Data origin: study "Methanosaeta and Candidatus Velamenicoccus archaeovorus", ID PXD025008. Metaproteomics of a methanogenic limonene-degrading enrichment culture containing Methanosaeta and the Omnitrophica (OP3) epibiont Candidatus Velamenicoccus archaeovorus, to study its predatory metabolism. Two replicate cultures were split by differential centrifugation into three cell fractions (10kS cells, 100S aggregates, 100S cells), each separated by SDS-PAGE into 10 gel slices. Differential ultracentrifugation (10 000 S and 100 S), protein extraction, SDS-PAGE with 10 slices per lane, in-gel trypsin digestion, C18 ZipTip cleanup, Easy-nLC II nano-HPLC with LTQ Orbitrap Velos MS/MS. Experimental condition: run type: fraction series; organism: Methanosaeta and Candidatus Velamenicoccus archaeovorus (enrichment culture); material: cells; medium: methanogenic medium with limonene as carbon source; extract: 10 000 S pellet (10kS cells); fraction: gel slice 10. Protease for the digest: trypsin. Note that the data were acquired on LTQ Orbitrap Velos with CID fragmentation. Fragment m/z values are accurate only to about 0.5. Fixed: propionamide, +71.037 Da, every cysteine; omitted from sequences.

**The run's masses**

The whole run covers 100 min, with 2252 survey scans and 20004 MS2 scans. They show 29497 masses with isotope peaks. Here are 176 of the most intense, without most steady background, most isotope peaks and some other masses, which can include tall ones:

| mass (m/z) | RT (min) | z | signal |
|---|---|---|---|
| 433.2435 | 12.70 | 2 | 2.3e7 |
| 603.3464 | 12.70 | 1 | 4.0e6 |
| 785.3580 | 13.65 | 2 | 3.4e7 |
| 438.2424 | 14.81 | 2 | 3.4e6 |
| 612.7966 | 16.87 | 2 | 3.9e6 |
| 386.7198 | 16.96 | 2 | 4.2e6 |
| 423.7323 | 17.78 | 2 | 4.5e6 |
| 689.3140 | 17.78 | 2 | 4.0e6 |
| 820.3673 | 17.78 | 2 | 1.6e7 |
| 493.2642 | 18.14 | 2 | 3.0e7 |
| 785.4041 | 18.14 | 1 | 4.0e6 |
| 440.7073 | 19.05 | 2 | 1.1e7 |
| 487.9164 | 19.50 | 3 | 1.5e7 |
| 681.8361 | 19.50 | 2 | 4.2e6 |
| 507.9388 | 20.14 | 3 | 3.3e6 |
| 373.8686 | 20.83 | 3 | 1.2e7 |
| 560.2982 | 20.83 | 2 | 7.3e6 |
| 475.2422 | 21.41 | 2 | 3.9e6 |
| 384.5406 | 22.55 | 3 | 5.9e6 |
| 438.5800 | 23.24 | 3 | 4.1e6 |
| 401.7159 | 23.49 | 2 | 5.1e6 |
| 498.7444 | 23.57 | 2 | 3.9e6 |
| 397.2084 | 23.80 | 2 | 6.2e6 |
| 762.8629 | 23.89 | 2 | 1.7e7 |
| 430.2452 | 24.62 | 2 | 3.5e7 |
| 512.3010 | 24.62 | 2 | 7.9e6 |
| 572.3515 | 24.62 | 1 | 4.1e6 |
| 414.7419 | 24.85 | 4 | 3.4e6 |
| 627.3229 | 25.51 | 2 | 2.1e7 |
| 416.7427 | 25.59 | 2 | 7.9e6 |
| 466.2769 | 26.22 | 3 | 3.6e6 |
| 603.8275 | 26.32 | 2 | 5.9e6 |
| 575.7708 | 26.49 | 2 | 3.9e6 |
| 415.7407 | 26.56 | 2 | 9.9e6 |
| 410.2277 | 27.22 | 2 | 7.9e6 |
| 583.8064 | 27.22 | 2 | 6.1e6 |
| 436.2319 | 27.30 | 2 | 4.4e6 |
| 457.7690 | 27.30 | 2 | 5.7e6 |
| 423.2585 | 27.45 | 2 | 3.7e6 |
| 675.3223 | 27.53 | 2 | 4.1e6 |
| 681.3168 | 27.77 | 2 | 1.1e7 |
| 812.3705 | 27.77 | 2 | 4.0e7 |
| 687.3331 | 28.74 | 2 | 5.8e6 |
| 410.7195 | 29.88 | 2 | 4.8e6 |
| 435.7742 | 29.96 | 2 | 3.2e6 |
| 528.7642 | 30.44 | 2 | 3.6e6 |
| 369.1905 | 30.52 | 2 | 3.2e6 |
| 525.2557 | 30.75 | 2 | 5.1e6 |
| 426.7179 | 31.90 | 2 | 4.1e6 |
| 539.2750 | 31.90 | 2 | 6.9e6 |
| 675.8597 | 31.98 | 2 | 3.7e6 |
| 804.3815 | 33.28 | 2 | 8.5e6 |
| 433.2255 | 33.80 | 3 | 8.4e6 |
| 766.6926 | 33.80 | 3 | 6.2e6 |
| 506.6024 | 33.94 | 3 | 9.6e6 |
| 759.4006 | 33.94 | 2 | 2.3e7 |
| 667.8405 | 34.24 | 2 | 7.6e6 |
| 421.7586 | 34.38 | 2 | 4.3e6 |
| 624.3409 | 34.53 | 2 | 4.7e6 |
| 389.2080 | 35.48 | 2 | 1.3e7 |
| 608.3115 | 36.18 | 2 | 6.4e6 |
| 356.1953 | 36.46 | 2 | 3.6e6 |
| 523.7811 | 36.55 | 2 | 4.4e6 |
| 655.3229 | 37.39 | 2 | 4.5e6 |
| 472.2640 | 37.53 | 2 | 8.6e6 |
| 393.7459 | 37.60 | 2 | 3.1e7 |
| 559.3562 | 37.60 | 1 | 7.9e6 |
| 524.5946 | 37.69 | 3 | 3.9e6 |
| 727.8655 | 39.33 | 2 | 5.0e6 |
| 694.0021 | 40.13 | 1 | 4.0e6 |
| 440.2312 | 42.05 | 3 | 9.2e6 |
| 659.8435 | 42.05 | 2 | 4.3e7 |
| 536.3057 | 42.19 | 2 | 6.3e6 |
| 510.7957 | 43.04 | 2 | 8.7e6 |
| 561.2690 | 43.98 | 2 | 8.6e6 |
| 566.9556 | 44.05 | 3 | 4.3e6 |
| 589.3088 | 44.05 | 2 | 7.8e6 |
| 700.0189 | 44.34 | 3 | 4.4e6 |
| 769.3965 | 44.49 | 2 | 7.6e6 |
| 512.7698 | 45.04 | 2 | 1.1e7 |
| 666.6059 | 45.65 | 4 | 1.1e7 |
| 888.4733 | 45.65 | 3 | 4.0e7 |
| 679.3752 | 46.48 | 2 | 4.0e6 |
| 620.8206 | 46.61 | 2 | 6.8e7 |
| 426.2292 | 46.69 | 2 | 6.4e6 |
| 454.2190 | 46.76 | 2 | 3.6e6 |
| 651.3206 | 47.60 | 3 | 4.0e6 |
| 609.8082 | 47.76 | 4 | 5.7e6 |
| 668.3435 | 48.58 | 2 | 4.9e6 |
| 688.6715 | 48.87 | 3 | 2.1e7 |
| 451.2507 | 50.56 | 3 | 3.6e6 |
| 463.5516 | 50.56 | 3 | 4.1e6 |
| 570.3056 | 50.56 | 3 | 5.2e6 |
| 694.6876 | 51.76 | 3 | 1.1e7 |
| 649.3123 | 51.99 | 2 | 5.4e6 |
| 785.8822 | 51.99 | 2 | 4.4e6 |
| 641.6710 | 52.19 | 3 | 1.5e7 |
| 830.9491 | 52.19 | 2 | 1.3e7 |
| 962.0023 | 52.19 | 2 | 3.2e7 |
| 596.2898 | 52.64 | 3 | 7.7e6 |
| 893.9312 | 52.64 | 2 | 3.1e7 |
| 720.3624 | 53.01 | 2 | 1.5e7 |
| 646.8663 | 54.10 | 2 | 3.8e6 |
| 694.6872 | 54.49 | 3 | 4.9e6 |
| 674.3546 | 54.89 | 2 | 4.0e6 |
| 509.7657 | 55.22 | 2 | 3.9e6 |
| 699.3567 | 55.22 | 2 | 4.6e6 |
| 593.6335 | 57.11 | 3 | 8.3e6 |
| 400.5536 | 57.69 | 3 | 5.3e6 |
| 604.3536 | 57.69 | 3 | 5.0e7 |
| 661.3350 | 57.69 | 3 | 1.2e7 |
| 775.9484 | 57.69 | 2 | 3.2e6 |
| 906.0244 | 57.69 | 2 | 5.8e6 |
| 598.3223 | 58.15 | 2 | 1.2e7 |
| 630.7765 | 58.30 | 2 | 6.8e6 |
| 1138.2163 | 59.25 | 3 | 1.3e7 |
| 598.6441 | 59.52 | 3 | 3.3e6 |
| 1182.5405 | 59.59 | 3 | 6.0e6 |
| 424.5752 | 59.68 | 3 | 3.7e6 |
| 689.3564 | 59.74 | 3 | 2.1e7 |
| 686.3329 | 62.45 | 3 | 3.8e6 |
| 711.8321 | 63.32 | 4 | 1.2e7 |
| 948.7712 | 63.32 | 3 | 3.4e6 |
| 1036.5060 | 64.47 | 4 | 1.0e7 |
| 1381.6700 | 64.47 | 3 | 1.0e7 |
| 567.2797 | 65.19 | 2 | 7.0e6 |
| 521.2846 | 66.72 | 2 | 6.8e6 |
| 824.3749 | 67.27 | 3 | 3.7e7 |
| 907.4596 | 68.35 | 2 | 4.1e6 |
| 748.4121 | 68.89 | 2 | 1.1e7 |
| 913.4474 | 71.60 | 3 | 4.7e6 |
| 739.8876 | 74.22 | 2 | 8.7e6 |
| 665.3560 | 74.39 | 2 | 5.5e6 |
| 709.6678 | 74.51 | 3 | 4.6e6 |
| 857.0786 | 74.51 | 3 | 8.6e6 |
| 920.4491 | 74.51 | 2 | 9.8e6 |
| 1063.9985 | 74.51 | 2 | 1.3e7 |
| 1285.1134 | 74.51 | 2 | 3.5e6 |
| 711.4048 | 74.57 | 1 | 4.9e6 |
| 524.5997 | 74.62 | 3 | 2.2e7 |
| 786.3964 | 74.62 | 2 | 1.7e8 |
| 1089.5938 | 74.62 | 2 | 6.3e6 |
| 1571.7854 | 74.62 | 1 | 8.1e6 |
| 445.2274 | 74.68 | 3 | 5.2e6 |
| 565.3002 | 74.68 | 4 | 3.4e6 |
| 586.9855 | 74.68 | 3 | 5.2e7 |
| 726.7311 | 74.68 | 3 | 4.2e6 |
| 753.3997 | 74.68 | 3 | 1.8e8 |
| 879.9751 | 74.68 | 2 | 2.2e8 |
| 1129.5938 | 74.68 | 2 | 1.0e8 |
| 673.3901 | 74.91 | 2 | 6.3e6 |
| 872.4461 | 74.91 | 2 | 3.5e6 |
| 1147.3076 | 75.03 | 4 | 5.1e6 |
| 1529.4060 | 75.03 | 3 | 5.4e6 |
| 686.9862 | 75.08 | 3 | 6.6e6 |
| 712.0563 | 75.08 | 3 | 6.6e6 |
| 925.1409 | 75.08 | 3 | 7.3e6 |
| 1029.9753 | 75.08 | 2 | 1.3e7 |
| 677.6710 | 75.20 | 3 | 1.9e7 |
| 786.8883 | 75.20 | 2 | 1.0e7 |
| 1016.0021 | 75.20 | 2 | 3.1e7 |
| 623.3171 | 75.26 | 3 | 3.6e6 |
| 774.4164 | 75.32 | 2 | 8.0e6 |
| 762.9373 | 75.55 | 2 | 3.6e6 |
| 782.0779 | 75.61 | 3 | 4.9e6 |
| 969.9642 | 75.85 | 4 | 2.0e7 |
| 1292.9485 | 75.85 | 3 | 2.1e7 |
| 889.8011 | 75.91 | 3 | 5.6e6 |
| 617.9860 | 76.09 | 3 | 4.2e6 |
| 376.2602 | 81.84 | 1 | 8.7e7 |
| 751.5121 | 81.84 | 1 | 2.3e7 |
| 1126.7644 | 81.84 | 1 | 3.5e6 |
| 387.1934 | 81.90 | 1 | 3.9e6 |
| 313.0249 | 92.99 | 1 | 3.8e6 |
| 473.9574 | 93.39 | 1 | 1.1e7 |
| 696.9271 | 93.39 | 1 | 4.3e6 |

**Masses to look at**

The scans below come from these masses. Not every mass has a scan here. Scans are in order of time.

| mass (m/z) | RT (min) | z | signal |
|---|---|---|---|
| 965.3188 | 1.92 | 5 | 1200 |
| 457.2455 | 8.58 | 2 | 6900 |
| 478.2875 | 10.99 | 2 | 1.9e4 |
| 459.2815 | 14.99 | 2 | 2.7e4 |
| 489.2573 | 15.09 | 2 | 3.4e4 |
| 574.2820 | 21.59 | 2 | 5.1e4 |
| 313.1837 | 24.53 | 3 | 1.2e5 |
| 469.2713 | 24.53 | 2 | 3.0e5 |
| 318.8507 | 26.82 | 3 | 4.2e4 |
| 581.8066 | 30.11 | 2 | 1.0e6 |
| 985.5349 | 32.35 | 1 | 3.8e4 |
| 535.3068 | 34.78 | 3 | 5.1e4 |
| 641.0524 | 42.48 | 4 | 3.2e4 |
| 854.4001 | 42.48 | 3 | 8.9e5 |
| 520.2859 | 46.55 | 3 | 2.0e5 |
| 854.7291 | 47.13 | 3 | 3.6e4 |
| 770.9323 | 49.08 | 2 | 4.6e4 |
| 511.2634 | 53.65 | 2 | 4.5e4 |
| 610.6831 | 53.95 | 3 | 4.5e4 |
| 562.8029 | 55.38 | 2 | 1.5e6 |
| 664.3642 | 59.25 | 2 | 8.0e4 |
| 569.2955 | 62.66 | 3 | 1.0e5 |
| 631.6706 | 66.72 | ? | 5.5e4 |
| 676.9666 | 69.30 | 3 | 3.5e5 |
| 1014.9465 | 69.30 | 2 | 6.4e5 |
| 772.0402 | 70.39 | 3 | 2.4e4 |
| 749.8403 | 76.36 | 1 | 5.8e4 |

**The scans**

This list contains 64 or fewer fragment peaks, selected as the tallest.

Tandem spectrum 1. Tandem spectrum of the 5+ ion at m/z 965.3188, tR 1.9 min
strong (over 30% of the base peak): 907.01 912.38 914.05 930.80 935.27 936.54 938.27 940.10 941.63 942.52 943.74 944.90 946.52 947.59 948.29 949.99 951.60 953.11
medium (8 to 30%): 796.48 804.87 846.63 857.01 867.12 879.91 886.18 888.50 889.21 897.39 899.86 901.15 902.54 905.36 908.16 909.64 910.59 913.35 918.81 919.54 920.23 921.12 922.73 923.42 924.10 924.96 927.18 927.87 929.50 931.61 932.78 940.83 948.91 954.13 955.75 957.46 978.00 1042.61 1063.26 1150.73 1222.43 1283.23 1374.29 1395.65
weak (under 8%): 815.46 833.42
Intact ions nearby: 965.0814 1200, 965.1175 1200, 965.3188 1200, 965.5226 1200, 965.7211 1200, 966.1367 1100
Suggested sequence: no reliable match

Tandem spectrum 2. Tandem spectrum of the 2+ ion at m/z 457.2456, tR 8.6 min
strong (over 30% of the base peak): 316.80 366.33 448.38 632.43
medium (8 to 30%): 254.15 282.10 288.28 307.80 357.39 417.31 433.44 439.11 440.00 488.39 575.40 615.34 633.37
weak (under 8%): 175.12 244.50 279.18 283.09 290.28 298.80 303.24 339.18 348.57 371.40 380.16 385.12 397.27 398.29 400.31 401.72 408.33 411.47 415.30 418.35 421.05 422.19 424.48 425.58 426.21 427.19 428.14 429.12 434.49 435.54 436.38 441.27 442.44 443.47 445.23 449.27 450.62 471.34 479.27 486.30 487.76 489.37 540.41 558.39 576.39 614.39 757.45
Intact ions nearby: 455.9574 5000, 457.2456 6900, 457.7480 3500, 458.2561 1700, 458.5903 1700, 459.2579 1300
Suggested sequence: [-17.0265]-QAVGSANKR (very strong)
Marked peaks:
ion	m/z
p-H2O++	448.38
y6++	316.80
y7++	366.33
y6	632.43
y4	488.39
y5	575.40
y3	417.31
b3	282.10
y6-H2O++	307.80
y7-H2O++	357.39
y5++	288.28
y6 isotope	633.37
a3	254.15
y6-NH3	615.34
b4	339.18
b5-H2O	408.33
y1	175.12
y4 isotope	489.37
y5 isotope	576.39
b5	426.21
y3 isotope	418.35
y2	303.24
b6-H2O	479.27
y6-H2O	614.39
y5-NH3	558.39
y3-NH3	400.31
y4-NH3	471.34

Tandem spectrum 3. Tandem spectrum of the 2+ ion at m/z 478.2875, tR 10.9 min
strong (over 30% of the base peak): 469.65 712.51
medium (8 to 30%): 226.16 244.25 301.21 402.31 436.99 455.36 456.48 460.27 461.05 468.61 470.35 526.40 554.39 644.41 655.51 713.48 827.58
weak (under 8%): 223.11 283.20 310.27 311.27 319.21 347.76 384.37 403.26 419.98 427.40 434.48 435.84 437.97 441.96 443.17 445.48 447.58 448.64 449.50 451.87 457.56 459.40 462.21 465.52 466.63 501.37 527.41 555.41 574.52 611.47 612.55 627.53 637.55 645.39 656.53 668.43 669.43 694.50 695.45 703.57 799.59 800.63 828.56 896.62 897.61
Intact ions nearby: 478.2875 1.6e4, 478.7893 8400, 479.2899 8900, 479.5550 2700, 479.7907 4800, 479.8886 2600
Suggested sequence: RGQLVTGPK (very strong)
Marked peaks:
ion	m/z
p-H2O++	469.65
b7	712.51
b5	554.39
y4	402.31
b6	655.51
b7 isotope	713.48
y3	301.21
y2	244.25
a5	526.40
b4	455.36
y2-H2O	226.16
b5 isotope	555.41
b6 isotope	656.53
y8	799.59
y4 isotope	403.26
b6-H2O	637.55
b7-NH3	695.45
y5	501.37
y8 isotope	800.63
b7-H2O	694.50
a4	427.40
y4-H2O	384.37

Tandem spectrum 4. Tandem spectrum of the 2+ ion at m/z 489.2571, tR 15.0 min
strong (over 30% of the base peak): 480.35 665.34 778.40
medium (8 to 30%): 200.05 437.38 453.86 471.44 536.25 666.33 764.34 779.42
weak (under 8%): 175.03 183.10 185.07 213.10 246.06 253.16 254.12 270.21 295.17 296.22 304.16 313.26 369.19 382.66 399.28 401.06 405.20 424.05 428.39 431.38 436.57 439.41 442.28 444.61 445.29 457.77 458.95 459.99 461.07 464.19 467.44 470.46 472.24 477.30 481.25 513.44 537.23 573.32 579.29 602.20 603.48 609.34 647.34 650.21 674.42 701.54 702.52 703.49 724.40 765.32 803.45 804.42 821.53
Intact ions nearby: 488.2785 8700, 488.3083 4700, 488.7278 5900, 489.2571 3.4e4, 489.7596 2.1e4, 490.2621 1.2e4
Suggested sequence: AKLEMTER (very strong)
Marked peaks:
ion	m/z
y6	778.40
p-H2O++	480.35
y5	665.34
y6 isotope	779.42
y4	536.25
y7++	453.86
b2	200.05
y5 isotope	666.33
b3	313.26
b3-H2O	295.17
b4	442.28
y3	405.20
b7	803.45
y4 isotope	537.23
b5	573.32
y2	304.16
b6	674.42
b7 isotope	804.42

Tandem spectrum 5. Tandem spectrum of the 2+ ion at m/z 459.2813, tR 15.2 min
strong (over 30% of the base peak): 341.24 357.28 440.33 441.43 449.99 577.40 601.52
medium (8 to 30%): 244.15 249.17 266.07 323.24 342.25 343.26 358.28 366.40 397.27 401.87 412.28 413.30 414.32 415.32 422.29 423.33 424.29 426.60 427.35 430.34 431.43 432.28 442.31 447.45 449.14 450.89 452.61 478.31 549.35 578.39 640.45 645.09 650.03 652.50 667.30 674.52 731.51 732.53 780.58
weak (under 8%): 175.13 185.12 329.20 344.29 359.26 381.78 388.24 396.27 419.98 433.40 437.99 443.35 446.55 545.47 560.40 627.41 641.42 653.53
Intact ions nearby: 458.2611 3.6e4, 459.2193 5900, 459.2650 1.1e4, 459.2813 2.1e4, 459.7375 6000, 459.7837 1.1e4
Suggested sequence: HQVLVPPK (very strong)
Marked peaks:
ion	m/z
y4	440.33
b5	577.40
y3	341.24
p-H2O++	449.99
y6	652.50
y7	780.58
y4-NH3	423.33
b5 isotope	578.39
y2	244.15
b2	266.07
b2-NH3	249.17
b6	674.52
b4	478.31
y3-H2O	323.24
b5-NH3	560.40
y6 isotope	653.53

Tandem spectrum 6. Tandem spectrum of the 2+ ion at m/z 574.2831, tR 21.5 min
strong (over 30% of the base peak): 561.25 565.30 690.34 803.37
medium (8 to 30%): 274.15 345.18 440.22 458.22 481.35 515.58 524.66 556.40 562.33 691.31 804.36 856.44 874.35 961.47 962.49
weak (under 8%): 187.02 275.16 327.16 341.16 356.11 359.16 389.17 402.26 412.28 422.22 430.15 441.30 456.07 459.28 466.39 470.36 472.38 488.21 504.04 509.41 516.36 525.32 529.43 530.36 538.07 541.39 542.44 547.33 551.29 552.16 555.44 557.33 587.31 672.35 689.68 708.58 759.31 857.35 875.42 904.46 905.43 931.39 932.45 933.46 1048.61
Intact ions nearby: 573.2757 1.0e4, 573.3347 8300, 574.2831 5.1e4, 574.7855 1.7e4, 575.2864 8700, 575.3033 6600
Suggested sequence: VSGTIEGDDVR (very strong)
Marked peaks:
ion	m/z
p-H2O++	565.30
y6	690.34
y5	561.25
y7	803.37
b9	874.35
y2	274.15
y9	961.47
b5	458.22
b5-H2O	440.22
y10++	524.66
y6 isotope	691.31
y7 isotope	804.36
y9++	481.35
y5 isotope	562.33
b9-H2O	856.44
y9 isotope	962.49
b4	345.18
b2	187.02
b9 isotope	875.42
y8	904.46
b6	587.31
y3	389.17
b4-H2O	327.16
y10	1048.61
y8 isotope	905.43
b8	759.31
b9-H2O isotope	857.35
y7++	402.26
b5-H2O isotope	441.30
y6-H2O	672.35
b5 isotope	459.28

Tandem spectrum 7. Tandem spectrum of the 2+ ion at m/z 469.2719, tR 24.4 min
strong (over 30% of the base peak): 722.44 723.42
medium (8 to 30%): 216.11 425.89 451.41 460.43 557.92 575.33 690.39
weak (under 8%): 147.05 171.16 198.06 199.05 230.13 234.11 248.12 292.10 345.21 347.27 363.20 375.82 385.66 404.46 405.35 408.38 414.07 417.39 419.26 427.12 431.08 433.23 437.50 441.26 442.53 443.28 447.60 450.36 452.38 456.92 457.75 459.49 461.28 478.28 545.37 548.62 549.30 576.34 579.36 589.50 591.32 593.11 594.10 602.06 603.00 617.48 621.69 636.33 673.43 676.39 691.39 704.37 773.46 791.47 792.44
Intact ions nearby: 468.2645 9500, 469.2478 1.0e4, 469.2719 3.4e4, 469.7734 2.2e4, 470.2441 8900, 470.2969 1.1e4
Suggested sequence: SKFDLVTK (very strong)
Marked peaks:
ion	m/z
y6	722.44
y6 isotope	723.42
y5	575.33
b2	216.11
y7++	425.89
b6	690.39
y2	248.12
y5 isotope	576.34
b7	791.47
b3	363.20
b4	478.28
b2-H2O	198.06
b6 isotope	691.39
b3-H2O	345.21
y3	347.27
b5	591.32
b7 isotope	792.44

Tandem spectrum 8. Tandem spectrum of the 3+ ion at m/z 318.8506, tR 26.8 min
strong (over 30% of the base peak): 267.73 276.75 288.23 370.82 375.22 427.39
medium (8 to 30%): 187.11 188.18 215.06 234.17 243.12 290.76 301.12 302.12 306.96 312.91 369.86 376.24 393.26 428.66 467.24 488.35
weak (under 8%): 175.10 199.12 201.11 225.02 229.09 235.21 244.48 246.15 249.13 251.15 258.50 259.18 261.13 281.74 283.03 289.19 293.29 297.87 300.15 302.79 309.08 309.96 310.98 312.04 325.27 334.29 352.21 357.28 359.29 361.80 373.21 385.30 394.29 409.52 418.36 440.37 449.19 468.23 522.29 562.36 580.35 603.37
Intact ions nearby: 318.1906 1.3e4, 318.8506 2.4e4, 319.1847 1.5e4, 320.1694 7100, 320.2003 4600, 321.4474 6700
Suggested sequence: TLHDISLR (very strong)
Marked peaks:
ion	m/z
y7++	427.39
y3	375.22
y6++	370.82
y2	288.23
b4	467.24
b5++	290.76
b4++	234.17
a2	187.11
y3 isotope	376.24
b2	215.06
p-H2O+++	312.91
y4	488.35
b4 isotope	468.23
y1	175.10
b3	352.21
b5	580.35
y5	603.37
y3-H2O	357.28

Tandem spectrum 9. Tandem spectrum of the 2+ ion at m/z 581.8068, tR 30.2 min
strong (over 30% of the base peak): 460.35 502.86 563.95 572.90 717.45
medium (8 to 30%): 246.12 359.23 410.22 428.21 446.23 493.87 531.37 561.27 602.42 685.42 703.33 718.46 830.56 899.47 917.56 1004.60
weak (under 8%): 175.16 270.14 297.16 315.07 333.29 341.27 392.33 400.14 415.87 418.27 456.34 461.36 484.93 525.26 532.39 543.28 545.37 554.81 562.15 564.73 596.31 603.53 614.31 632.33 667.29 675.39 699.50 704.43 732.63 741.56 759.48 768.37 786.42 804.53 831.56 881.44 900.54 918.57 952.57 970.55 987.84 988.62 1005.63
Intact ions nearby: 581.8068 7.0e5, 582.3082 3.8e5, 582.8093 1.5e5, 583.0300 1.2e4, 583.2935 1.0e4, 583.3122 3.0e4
Suggested sequence: SASSIDAATLAR (very strong)
Marked peaks:
ion	m/z
y7	717.45
p-H2O++	572.90
y10++	502.86
y4	460.35
y5	531.37
b5-H2O	428.21
y8	830.56
y10	1004.60
y9	917.56
y6	602.42
y10-H2O++	493.87
b5	446.23
y7 isotope	718.46
y3 or y7++	359.23
b8-H2O	685.42
b6	561.27
b3 or y2	246.12
b8	703.33
b10-H2O	899.47
b7-H2O	614.31
b7	632.33
b4-H2O	315.07
a5	418.27
b9	804.53
y9 isotope	918.57
b11-H2O	970.55
b9-H2O	786.42
y10 isotope	1005.63
b11	988.62
y7-H2O	699.50
y8 isotope	831.56
b6-H2O	543.28
y6 isotope	603.53
y5 isotope	532.39
b4	333.29
y8++	415.87
b6 isotope	562.15
b8 isotope	704.43
y4 isotope	461.36
y1	175.16

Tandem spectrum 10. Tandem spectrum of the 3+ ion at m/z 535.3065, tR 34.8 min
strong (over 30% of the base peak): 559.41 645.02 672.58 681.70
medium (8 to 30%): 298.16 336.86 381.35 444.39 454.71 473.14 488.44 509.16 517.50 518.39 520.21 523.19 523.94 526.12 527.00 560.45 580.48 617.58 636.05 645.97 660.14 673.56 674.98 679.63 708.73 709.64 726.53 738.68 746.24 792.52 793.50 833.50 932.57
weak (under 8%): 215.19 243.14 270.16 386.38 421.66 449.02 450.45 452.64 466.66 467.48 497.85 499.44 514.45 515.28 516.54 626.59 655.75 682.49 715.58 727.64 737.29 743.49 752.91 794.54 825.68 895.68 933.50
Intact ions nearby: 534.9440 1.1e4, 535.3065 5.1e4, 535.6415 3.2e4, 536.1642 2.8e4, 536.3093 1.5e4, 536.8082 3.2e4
Suggested sequence: LEKEGFEVLAVNKK (very strong)
Marked peaks:
ion	m/z
y12++	681.70
y5	559.41
y6	672.58
y11++	617.58
y13++	746.24
y4	488.44
b8	932.57
b7	833.50
y6++	336.86
y6 isotope	673.56
y5 isotope	560.45
y7++	386.38
b2	243.14
b8 isotope	933.50
b9-H2O++	514.45
a2	215.19

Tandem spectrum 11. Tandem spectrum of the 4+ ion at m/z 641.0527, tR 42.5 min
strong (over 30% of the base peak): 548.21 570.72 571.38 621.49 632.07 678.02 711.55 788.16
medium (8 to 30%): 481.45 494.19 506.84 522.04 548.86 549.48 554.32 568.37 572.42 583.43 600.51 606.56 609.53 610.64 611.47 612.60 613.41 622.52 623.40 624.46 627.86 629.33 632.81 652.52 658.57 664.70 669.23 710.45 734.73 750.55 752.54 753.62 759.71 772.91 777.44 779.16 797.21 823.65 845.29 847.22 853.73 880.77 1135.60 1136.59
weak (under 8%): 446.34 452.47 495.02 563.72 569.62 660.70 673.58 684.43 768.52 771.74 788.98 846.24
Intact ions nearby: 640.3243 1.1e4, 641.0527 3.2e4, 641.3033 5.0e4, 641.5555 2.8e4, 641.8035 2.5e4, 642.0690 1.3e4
Suggested sequence: VDQDLSSGNAGYLTGASHEDLQAGR (strong)
Marked peaks:
ion	m/z
y15++	788.16
y13++	678.02
y12++	621.49
y11++	570.72
b14++	711.55
b5	571.38
y14++	759.71
b6 or y20-H2O+++	658.57
b5-NH3	554.32
y16++	823.65
b5 isotope	572.42
y17++	880.77
y9++ or y14+++	506.84
y13+++	452.47

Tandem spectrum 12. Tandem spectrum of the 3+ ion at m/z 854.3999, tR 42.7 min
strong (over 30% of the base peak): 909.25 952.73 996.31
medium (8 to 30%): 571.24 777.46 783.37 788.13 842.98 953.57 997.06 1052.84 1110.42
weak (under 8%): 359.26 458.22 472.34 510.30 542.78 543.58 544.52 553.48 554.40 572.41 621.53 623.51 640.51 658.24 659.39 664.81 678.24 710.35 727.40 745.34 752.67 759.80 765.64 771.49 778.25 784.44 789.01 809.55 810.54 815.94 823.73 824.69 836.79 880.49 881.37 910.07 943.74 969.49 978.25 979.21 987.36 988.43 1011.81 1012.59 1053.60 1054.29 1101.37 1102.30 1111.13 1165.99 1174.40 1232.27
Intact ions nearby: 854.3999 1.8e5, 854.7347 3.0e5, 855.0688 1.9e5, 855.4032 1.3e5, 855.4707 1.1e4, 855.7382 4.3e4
Same neutral mass as scan 11, in a different charge state and at about the same time. Recurring here: scan 11's b5, y12++ and y17++.
Suggested sequence: VDQDLSSGNAGYLTGASHEDLQAGR (very strong)
Marked peaks:
ion	m/z
y20++	996.31
y19++	952.73
y18++	909.25
y21++	1052.84
y22++	1110.42
y23+++	783.37
y15++ or y7	788.13
b5	571.24
b10	987.36
y17++	880.49
b7	745.34
y12++	621.53
b6	658.24
b10 isotope	988.43
b5 isotope	572.41

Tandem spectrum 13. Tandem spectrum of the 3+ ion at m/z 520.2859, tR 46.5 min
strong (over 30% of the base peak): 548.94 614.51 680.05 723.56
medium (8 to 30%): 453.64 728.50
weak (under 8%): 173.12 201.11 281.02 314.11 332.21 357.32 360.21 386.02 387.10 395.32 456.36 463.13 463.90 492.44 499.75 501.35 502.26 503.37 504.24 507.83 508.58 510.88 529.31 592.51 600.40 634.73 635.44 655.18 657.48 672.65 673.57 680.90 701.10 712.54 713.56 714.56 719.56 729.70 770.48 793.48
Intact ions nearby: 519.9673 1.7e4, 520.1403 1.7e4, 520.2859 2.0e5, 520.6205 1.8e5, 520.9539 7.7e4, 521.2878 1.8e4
Suggested sequence: LSMMGLRPGEQLVK (very strong)
Marked peaks:
ion	m/z
y12++	680.05
y13++	723.56
y10++	548.94
y11++	614.51
y12+++	453.64
y7	770.48
y13-H2O++	714.56
b2	201.11
b4	463.13
b5-H2O	502.26
b3-H2O	314.11
b7++	395.32

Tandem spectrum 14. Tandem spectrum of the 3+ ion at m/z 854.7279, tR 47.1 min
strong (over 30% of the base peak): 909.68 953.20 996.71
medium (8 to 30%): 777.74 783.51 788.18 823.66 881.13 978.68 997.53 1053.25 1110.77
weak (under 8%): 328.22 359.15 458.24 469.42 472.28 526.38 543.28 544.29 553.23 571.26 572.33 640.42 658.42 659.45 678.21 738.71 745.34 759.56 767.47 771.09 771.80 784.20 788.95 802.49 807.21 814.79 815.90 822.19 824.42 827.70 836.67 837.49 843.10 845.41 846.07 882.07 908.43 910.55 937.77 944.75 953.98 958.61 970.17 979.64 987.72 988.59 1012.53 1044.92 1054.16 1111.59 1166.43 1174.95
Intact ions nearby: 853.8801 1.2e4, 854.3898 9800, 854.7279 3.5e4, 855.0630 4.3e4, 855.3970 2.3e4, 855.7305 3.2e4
Against scan 11, this peptide measures about 0.98 Da heavier. The peaks in common include scan 11's b5, y14++, y16++ and y17++.
Suggested sequence: VDQDLSSGN[+0.9840]AGYLTGASHEDLQAGR (moderate)
Marked peaks:
ion	m/z
y20++	996.71
y19++	953.20
y18++	909.68
y15++ or y7	788.18
y21++	1053.25
y22++	1110.77
y17++	881.13
y16++	823.66
y23+++	783.51
b5	571.26
y9	1012.53
b7	745.34
b4	458.24
b8	802.49
b6	658.42
y14++	759.56
b5 isotope	572.33

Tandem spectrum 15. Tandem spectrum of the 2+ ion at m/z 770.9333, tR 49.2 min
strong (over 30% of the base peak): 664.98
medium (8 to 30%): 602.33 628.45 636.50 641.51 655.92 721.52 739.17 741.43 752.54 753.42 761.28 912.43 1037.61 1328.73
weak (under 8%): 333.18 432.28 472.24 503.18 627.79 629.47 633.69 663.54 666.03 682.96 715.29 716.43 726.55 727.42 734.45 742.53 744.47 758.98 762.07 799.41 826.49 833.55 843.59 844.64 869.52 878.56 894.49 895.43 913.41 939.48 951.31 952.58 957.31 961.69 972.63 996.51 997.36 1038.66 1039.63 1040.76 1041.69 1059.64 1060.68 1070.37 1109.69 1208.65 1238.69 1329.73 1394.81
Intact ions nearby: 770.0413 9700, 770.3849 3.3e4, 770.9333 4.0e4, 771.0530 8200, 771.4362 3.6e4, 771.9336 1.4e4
Suggested sequence: VIGPN[+0.9840]SEQLGIVSVK (strong)
Marked peaks:
ion	m/z
y13++	664.98
y12++	636.50
y13	1328.73
y13-H2O++	655.92
y14++	721.52
y6	602.33
b12	1208.65
y3	333.18
y4	432.28
b11	1109.69
y10	1059.64
y8	843.59
b10	996.51
y13 isotope	1329.73
y9	972.63
b14	1394.81
y8 isotope	844.64
b9	939.48
y10 isotope	1060.68
b10 isotope	997.36

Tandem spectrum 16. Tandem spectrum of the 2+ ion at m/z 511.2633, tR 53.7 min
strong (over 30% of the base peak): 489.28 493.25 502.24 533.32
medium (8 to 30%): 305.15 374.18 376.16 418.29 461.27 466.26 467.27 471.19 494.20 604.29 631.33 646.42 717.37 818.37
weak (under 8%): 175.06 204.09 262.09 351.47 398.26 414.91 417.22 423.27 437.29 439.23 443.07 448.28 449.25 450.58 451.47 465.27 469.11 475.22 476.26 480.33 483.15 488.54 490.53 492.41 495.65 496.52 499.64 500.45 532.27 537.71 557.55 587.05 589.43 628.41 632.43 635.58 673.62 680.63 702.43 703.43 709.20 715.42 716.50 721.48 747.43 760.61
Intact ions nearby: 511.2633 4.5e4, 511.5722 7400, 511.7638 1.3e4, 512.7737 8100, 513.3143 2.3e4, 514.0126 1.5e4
Suggested sequence: [-17.0265]-QYTIDLTGK (very strong)
Marked peaks:
ion	m/z
p-H2O++	502.24
y5	533.32
b4	489.28
y3	305.15
b4-H2O	471.19
y4	418.29
b6	717.37
b5	604.29
a4	461.27
b7	818.37
y6	646.42
y7++	374.18
b3	376.16
y7	747.43
y2	204.09
y6-H2O	628.41

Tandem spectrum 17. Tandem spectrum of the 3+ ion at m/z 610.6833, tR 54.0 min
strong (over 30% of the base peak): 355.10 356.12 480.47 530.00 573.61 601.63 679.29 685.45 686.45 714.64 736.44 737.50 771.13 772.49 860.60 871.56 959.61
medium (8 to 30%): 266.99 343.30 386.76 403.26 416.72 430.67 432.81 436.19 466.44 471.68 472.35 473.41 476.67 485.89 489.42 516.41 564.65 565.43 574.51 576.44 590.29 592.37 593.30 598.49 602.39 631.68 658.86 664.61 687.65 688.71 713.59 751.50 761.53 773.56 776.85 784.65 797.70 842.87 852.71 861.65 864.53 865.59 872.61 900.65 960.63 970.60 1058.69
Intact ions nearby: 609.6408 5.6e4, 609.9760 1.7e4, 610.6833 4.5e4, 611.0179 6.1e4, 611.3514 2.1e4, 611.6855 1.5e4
Suggested sequence: LKLENYVVVSPDVGGIK (very strong)
Marked peaks:
ion	m/z
y7	685.45
y8	772.49
b10++	573.61
y9	871.56
b9++	530.00
b8	959.61
b12++	679.29
y7 isotope	686.45
b7	860.60
b8++	480.47
y8 isotope	773.56
y8++	386.76
y7++	343.30
b8 isotope	960.63
y9 isotope	872.61
y10++	485.89
b7 isotope	861.65
y10	970.60
b9	1058.69
b5	598.49
b16++	842.87
y5	473.41
b6	761.53

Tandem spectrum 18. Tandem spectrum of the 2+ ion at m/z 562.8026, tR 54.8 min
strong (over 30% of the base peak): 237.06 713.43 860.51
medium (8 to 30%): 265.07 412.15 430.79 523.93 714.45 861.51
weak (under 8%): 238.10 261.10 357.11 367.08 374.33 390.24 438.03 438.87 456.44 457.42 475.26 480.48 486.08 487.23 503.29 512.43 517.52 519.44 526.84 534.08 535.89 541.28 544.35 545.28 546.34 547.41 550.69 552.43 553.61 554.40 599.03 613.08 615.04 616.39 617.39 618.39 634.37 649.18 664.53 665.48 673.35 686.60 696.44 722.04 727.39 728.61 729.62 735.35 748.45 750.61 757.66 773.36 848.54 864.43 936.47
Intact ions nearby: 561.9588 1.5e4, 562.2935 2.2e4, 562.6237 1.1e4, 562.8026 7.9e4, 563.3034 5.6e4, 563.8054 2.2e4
Suggested sequence: TYFPLLENK (very strong)
Marked peaks:
ion	m/z
y7	860.51
y6	713.43
a2	237.06
y7++	430.79
b2	265.07
b3	412.15
y7 isotope	861.51
y6 isotope	714.45
b6	735.35
y4	503.29
y3	390.24
b7	864.43

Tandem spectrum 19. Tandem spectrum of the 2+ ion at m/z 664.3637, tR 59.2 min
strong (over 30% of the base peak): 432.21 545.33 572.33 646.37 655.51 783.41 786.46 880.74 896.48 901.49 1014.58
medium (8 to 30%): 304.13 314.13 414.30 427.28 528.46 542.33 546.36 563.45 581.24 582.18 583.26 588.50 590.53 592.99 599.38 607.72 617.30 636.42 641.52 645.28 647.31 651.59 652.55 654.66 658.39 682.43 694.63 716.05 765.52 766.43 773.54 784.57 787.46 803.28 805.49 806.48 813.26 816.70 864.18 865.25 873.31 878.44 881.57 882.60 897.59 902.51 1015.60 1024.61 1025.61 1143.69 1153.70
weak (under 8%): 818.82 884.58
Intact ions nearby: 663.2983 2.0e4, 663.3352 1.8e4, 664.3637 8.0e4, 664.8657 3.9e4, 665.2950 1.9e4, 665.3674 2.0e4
Suggested sequence: LAELDQILQER (very strong)
Marked peaks:
ion	m/z
y7	901.49
y4	545.33
y3	432.21
b8	896.48
b7	783.41
y6	786.46
y8	1014.58
y9++	572.33
p-H2O++	655.51
b9	1024.61
y5	658.39
y9	1143.69
y2	304.13
b5	542.33
y7 isotope	902.51
b3	314.13
b4	427.28
b7 isotope	784.57
b10	1153.70
b8 isotope	897.59
y6 isotope	787.46
y8 isotope	1015.60
b8-H2O	878.44
b7-H2O	765.52
y4 isotope	546.36
b9 isotope	1025.61
y7-NH3	884.58

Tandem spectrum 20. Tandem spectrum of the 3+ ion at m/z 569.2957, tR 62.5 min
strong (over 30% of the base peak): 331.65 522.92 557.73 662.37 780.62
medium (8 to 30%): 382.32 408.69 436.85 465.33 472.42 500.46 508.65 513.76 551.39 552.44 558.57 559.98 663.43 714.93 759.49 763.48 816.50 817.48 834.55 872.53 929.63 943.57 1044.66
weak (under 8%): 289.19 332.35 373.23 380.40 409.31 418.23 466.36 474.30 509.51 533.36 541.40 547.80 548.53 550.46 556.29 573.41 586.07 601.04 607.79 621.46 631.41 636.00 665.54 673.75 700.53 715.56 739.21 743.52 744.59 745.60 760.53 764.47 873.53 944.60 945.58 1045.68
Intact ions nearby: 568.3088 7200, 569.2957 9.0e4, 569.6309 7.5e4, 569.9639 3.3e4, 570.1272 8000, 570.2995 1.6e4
Suggested sequence: KMVDVWLATPFEGGR (very strong)
Marked peaks:
ion	m/z
y6	662.37
b9++	522.92
y14-H2O++	780.62
y6++	331.65
y8-H2O	816.50
b8++	472.42
y7	763.48
b7	872.53
b6	759.49
y6 isotope	663.43
y7++	382.32
y9-H2O++	465.33
b7++	436.85
b8	943.57
y8	834.55
b9	1044.66
y8-H2O isotope	817.48
y13-H2O++	714.93
y3	289.19
b7 isotope	873.53
b9 isotope	1045.68
y4	418.23
b8 isotope	944.60
b5	573.41
y7 isotope	764.47
b6 isotope	760.53

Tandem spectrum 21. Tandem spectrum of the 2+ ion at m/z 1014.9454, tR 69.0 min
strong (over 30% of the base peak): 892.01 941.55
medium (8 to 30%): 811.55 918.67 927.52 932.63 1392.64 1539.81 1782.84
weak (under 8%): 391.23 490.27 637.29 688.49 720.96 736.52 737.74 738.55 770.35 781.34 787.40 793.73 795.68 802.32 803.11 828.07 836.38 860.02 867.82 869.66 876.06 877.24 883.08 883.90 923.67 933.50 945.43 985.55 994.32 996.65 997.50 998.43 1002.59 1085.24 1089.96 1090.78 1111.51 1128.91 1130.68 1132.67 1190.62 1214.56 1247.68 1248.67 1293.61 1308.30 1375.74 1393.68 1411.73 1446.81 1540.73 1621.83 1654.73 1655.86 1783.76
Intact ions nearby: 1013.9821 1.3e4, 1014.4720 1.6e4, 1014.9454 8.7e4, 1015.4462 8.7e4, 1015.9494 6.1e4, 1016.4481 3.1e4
Suggested sequence: DYEPLYHPDYVFDQVE (very strong)
Marked peaks:
ion	m/z
b15++	941.55
b14++	892.01
b11	1392.64
y13++	811.55
b15-H2O++	932.63
b12	1539.81
b7	918.67
b14	1782.84
b10	1293.61
b13	1654.73
y10	1248.67
y13	1621.83
b14 isotope	1783.76
y14++	876.06
y4	490.27
y9	1111.51
b12 isotope	1540.73
b9	1130.68
y6	736.52
y5	637.29
b13 isotope	1655.86
b6	781.34
y11	1411.73

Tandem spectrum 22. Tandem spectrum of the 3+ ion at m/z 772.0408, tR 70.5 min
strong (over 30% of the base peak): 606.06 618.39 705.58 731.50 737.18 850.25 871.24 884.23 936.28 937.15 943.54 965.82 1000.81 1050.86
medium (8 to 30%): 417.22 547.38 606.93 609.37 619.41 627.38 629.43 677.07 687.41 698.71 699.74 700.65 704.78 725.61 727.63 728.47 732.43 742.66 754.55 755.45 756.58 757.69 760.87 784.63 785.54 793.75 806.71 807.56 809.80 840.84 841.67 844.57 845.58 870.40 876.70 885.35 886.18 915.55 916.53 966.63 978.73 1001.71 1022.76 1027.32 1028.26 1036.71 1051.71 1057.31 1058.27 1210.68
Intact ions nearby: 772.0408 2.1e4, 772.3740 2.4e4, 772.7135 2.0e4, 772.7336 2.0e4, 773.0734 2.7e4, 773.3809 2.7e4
Suggested sequence: not identified

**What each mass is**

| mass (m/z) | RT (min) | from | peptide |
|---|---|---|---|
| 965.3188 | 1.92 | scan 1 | unassigned |
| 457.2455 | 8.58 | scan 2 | [-17.0265]-QAVGSANKR |
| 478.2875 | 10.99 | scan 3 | RGQLVTGPK |
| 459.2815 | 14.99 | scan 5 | HQVLVPPK |
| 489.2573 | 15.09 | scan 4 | AKLEMTER |
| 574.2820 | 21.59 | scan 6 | VSGTIEGDDVR |
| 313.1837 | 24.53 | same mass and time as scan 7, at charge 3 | SKFDLVTK |
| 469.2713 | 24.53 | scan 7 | SKFDLVTK |
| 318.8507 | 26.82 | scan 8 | TLHDISLR |
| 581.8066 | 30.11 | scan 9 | SASSIDAATLAR |
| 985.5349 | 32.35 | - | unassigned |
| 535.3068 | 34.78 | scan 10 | LEKEGFEVLAVNKK |
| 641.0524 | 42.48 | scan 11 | VDQDLSSGNAGYLTGASHEDLQAGR |
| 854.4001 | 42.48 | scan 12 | VDQDLSSGNAGYLTGASHEDLQAGR |
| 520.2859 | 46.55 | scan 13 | LSMMGLRPGEQLVK |
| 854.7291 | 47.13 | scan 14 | VDQDLSSGN[+0.9840]AGYLTGASHEDLQAGR (uncertain) |
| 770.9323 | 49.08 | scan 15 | VIGPN[+0.9840]SEQLGIVSVK |
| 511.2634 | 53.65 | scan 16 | [-17.0265]-QYTIDLTGK |
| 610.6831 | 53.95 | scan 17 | LKLENYVVVSPDVGGIK |
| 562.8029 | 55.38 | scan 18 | TYFPLLENK |
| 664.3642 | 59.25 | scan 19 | LAELDQILQER |
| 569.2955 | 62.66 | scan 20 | KMVDVWLATPFEGGR |
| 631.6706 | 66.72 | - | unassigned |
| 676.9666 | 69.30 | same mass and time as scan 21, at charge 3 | DYEPLYHPDYVFDQVE |
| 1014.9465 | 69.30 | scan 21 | DYEPLYHPDYVFDQVE |
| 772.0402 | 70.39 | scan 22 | unassigned |
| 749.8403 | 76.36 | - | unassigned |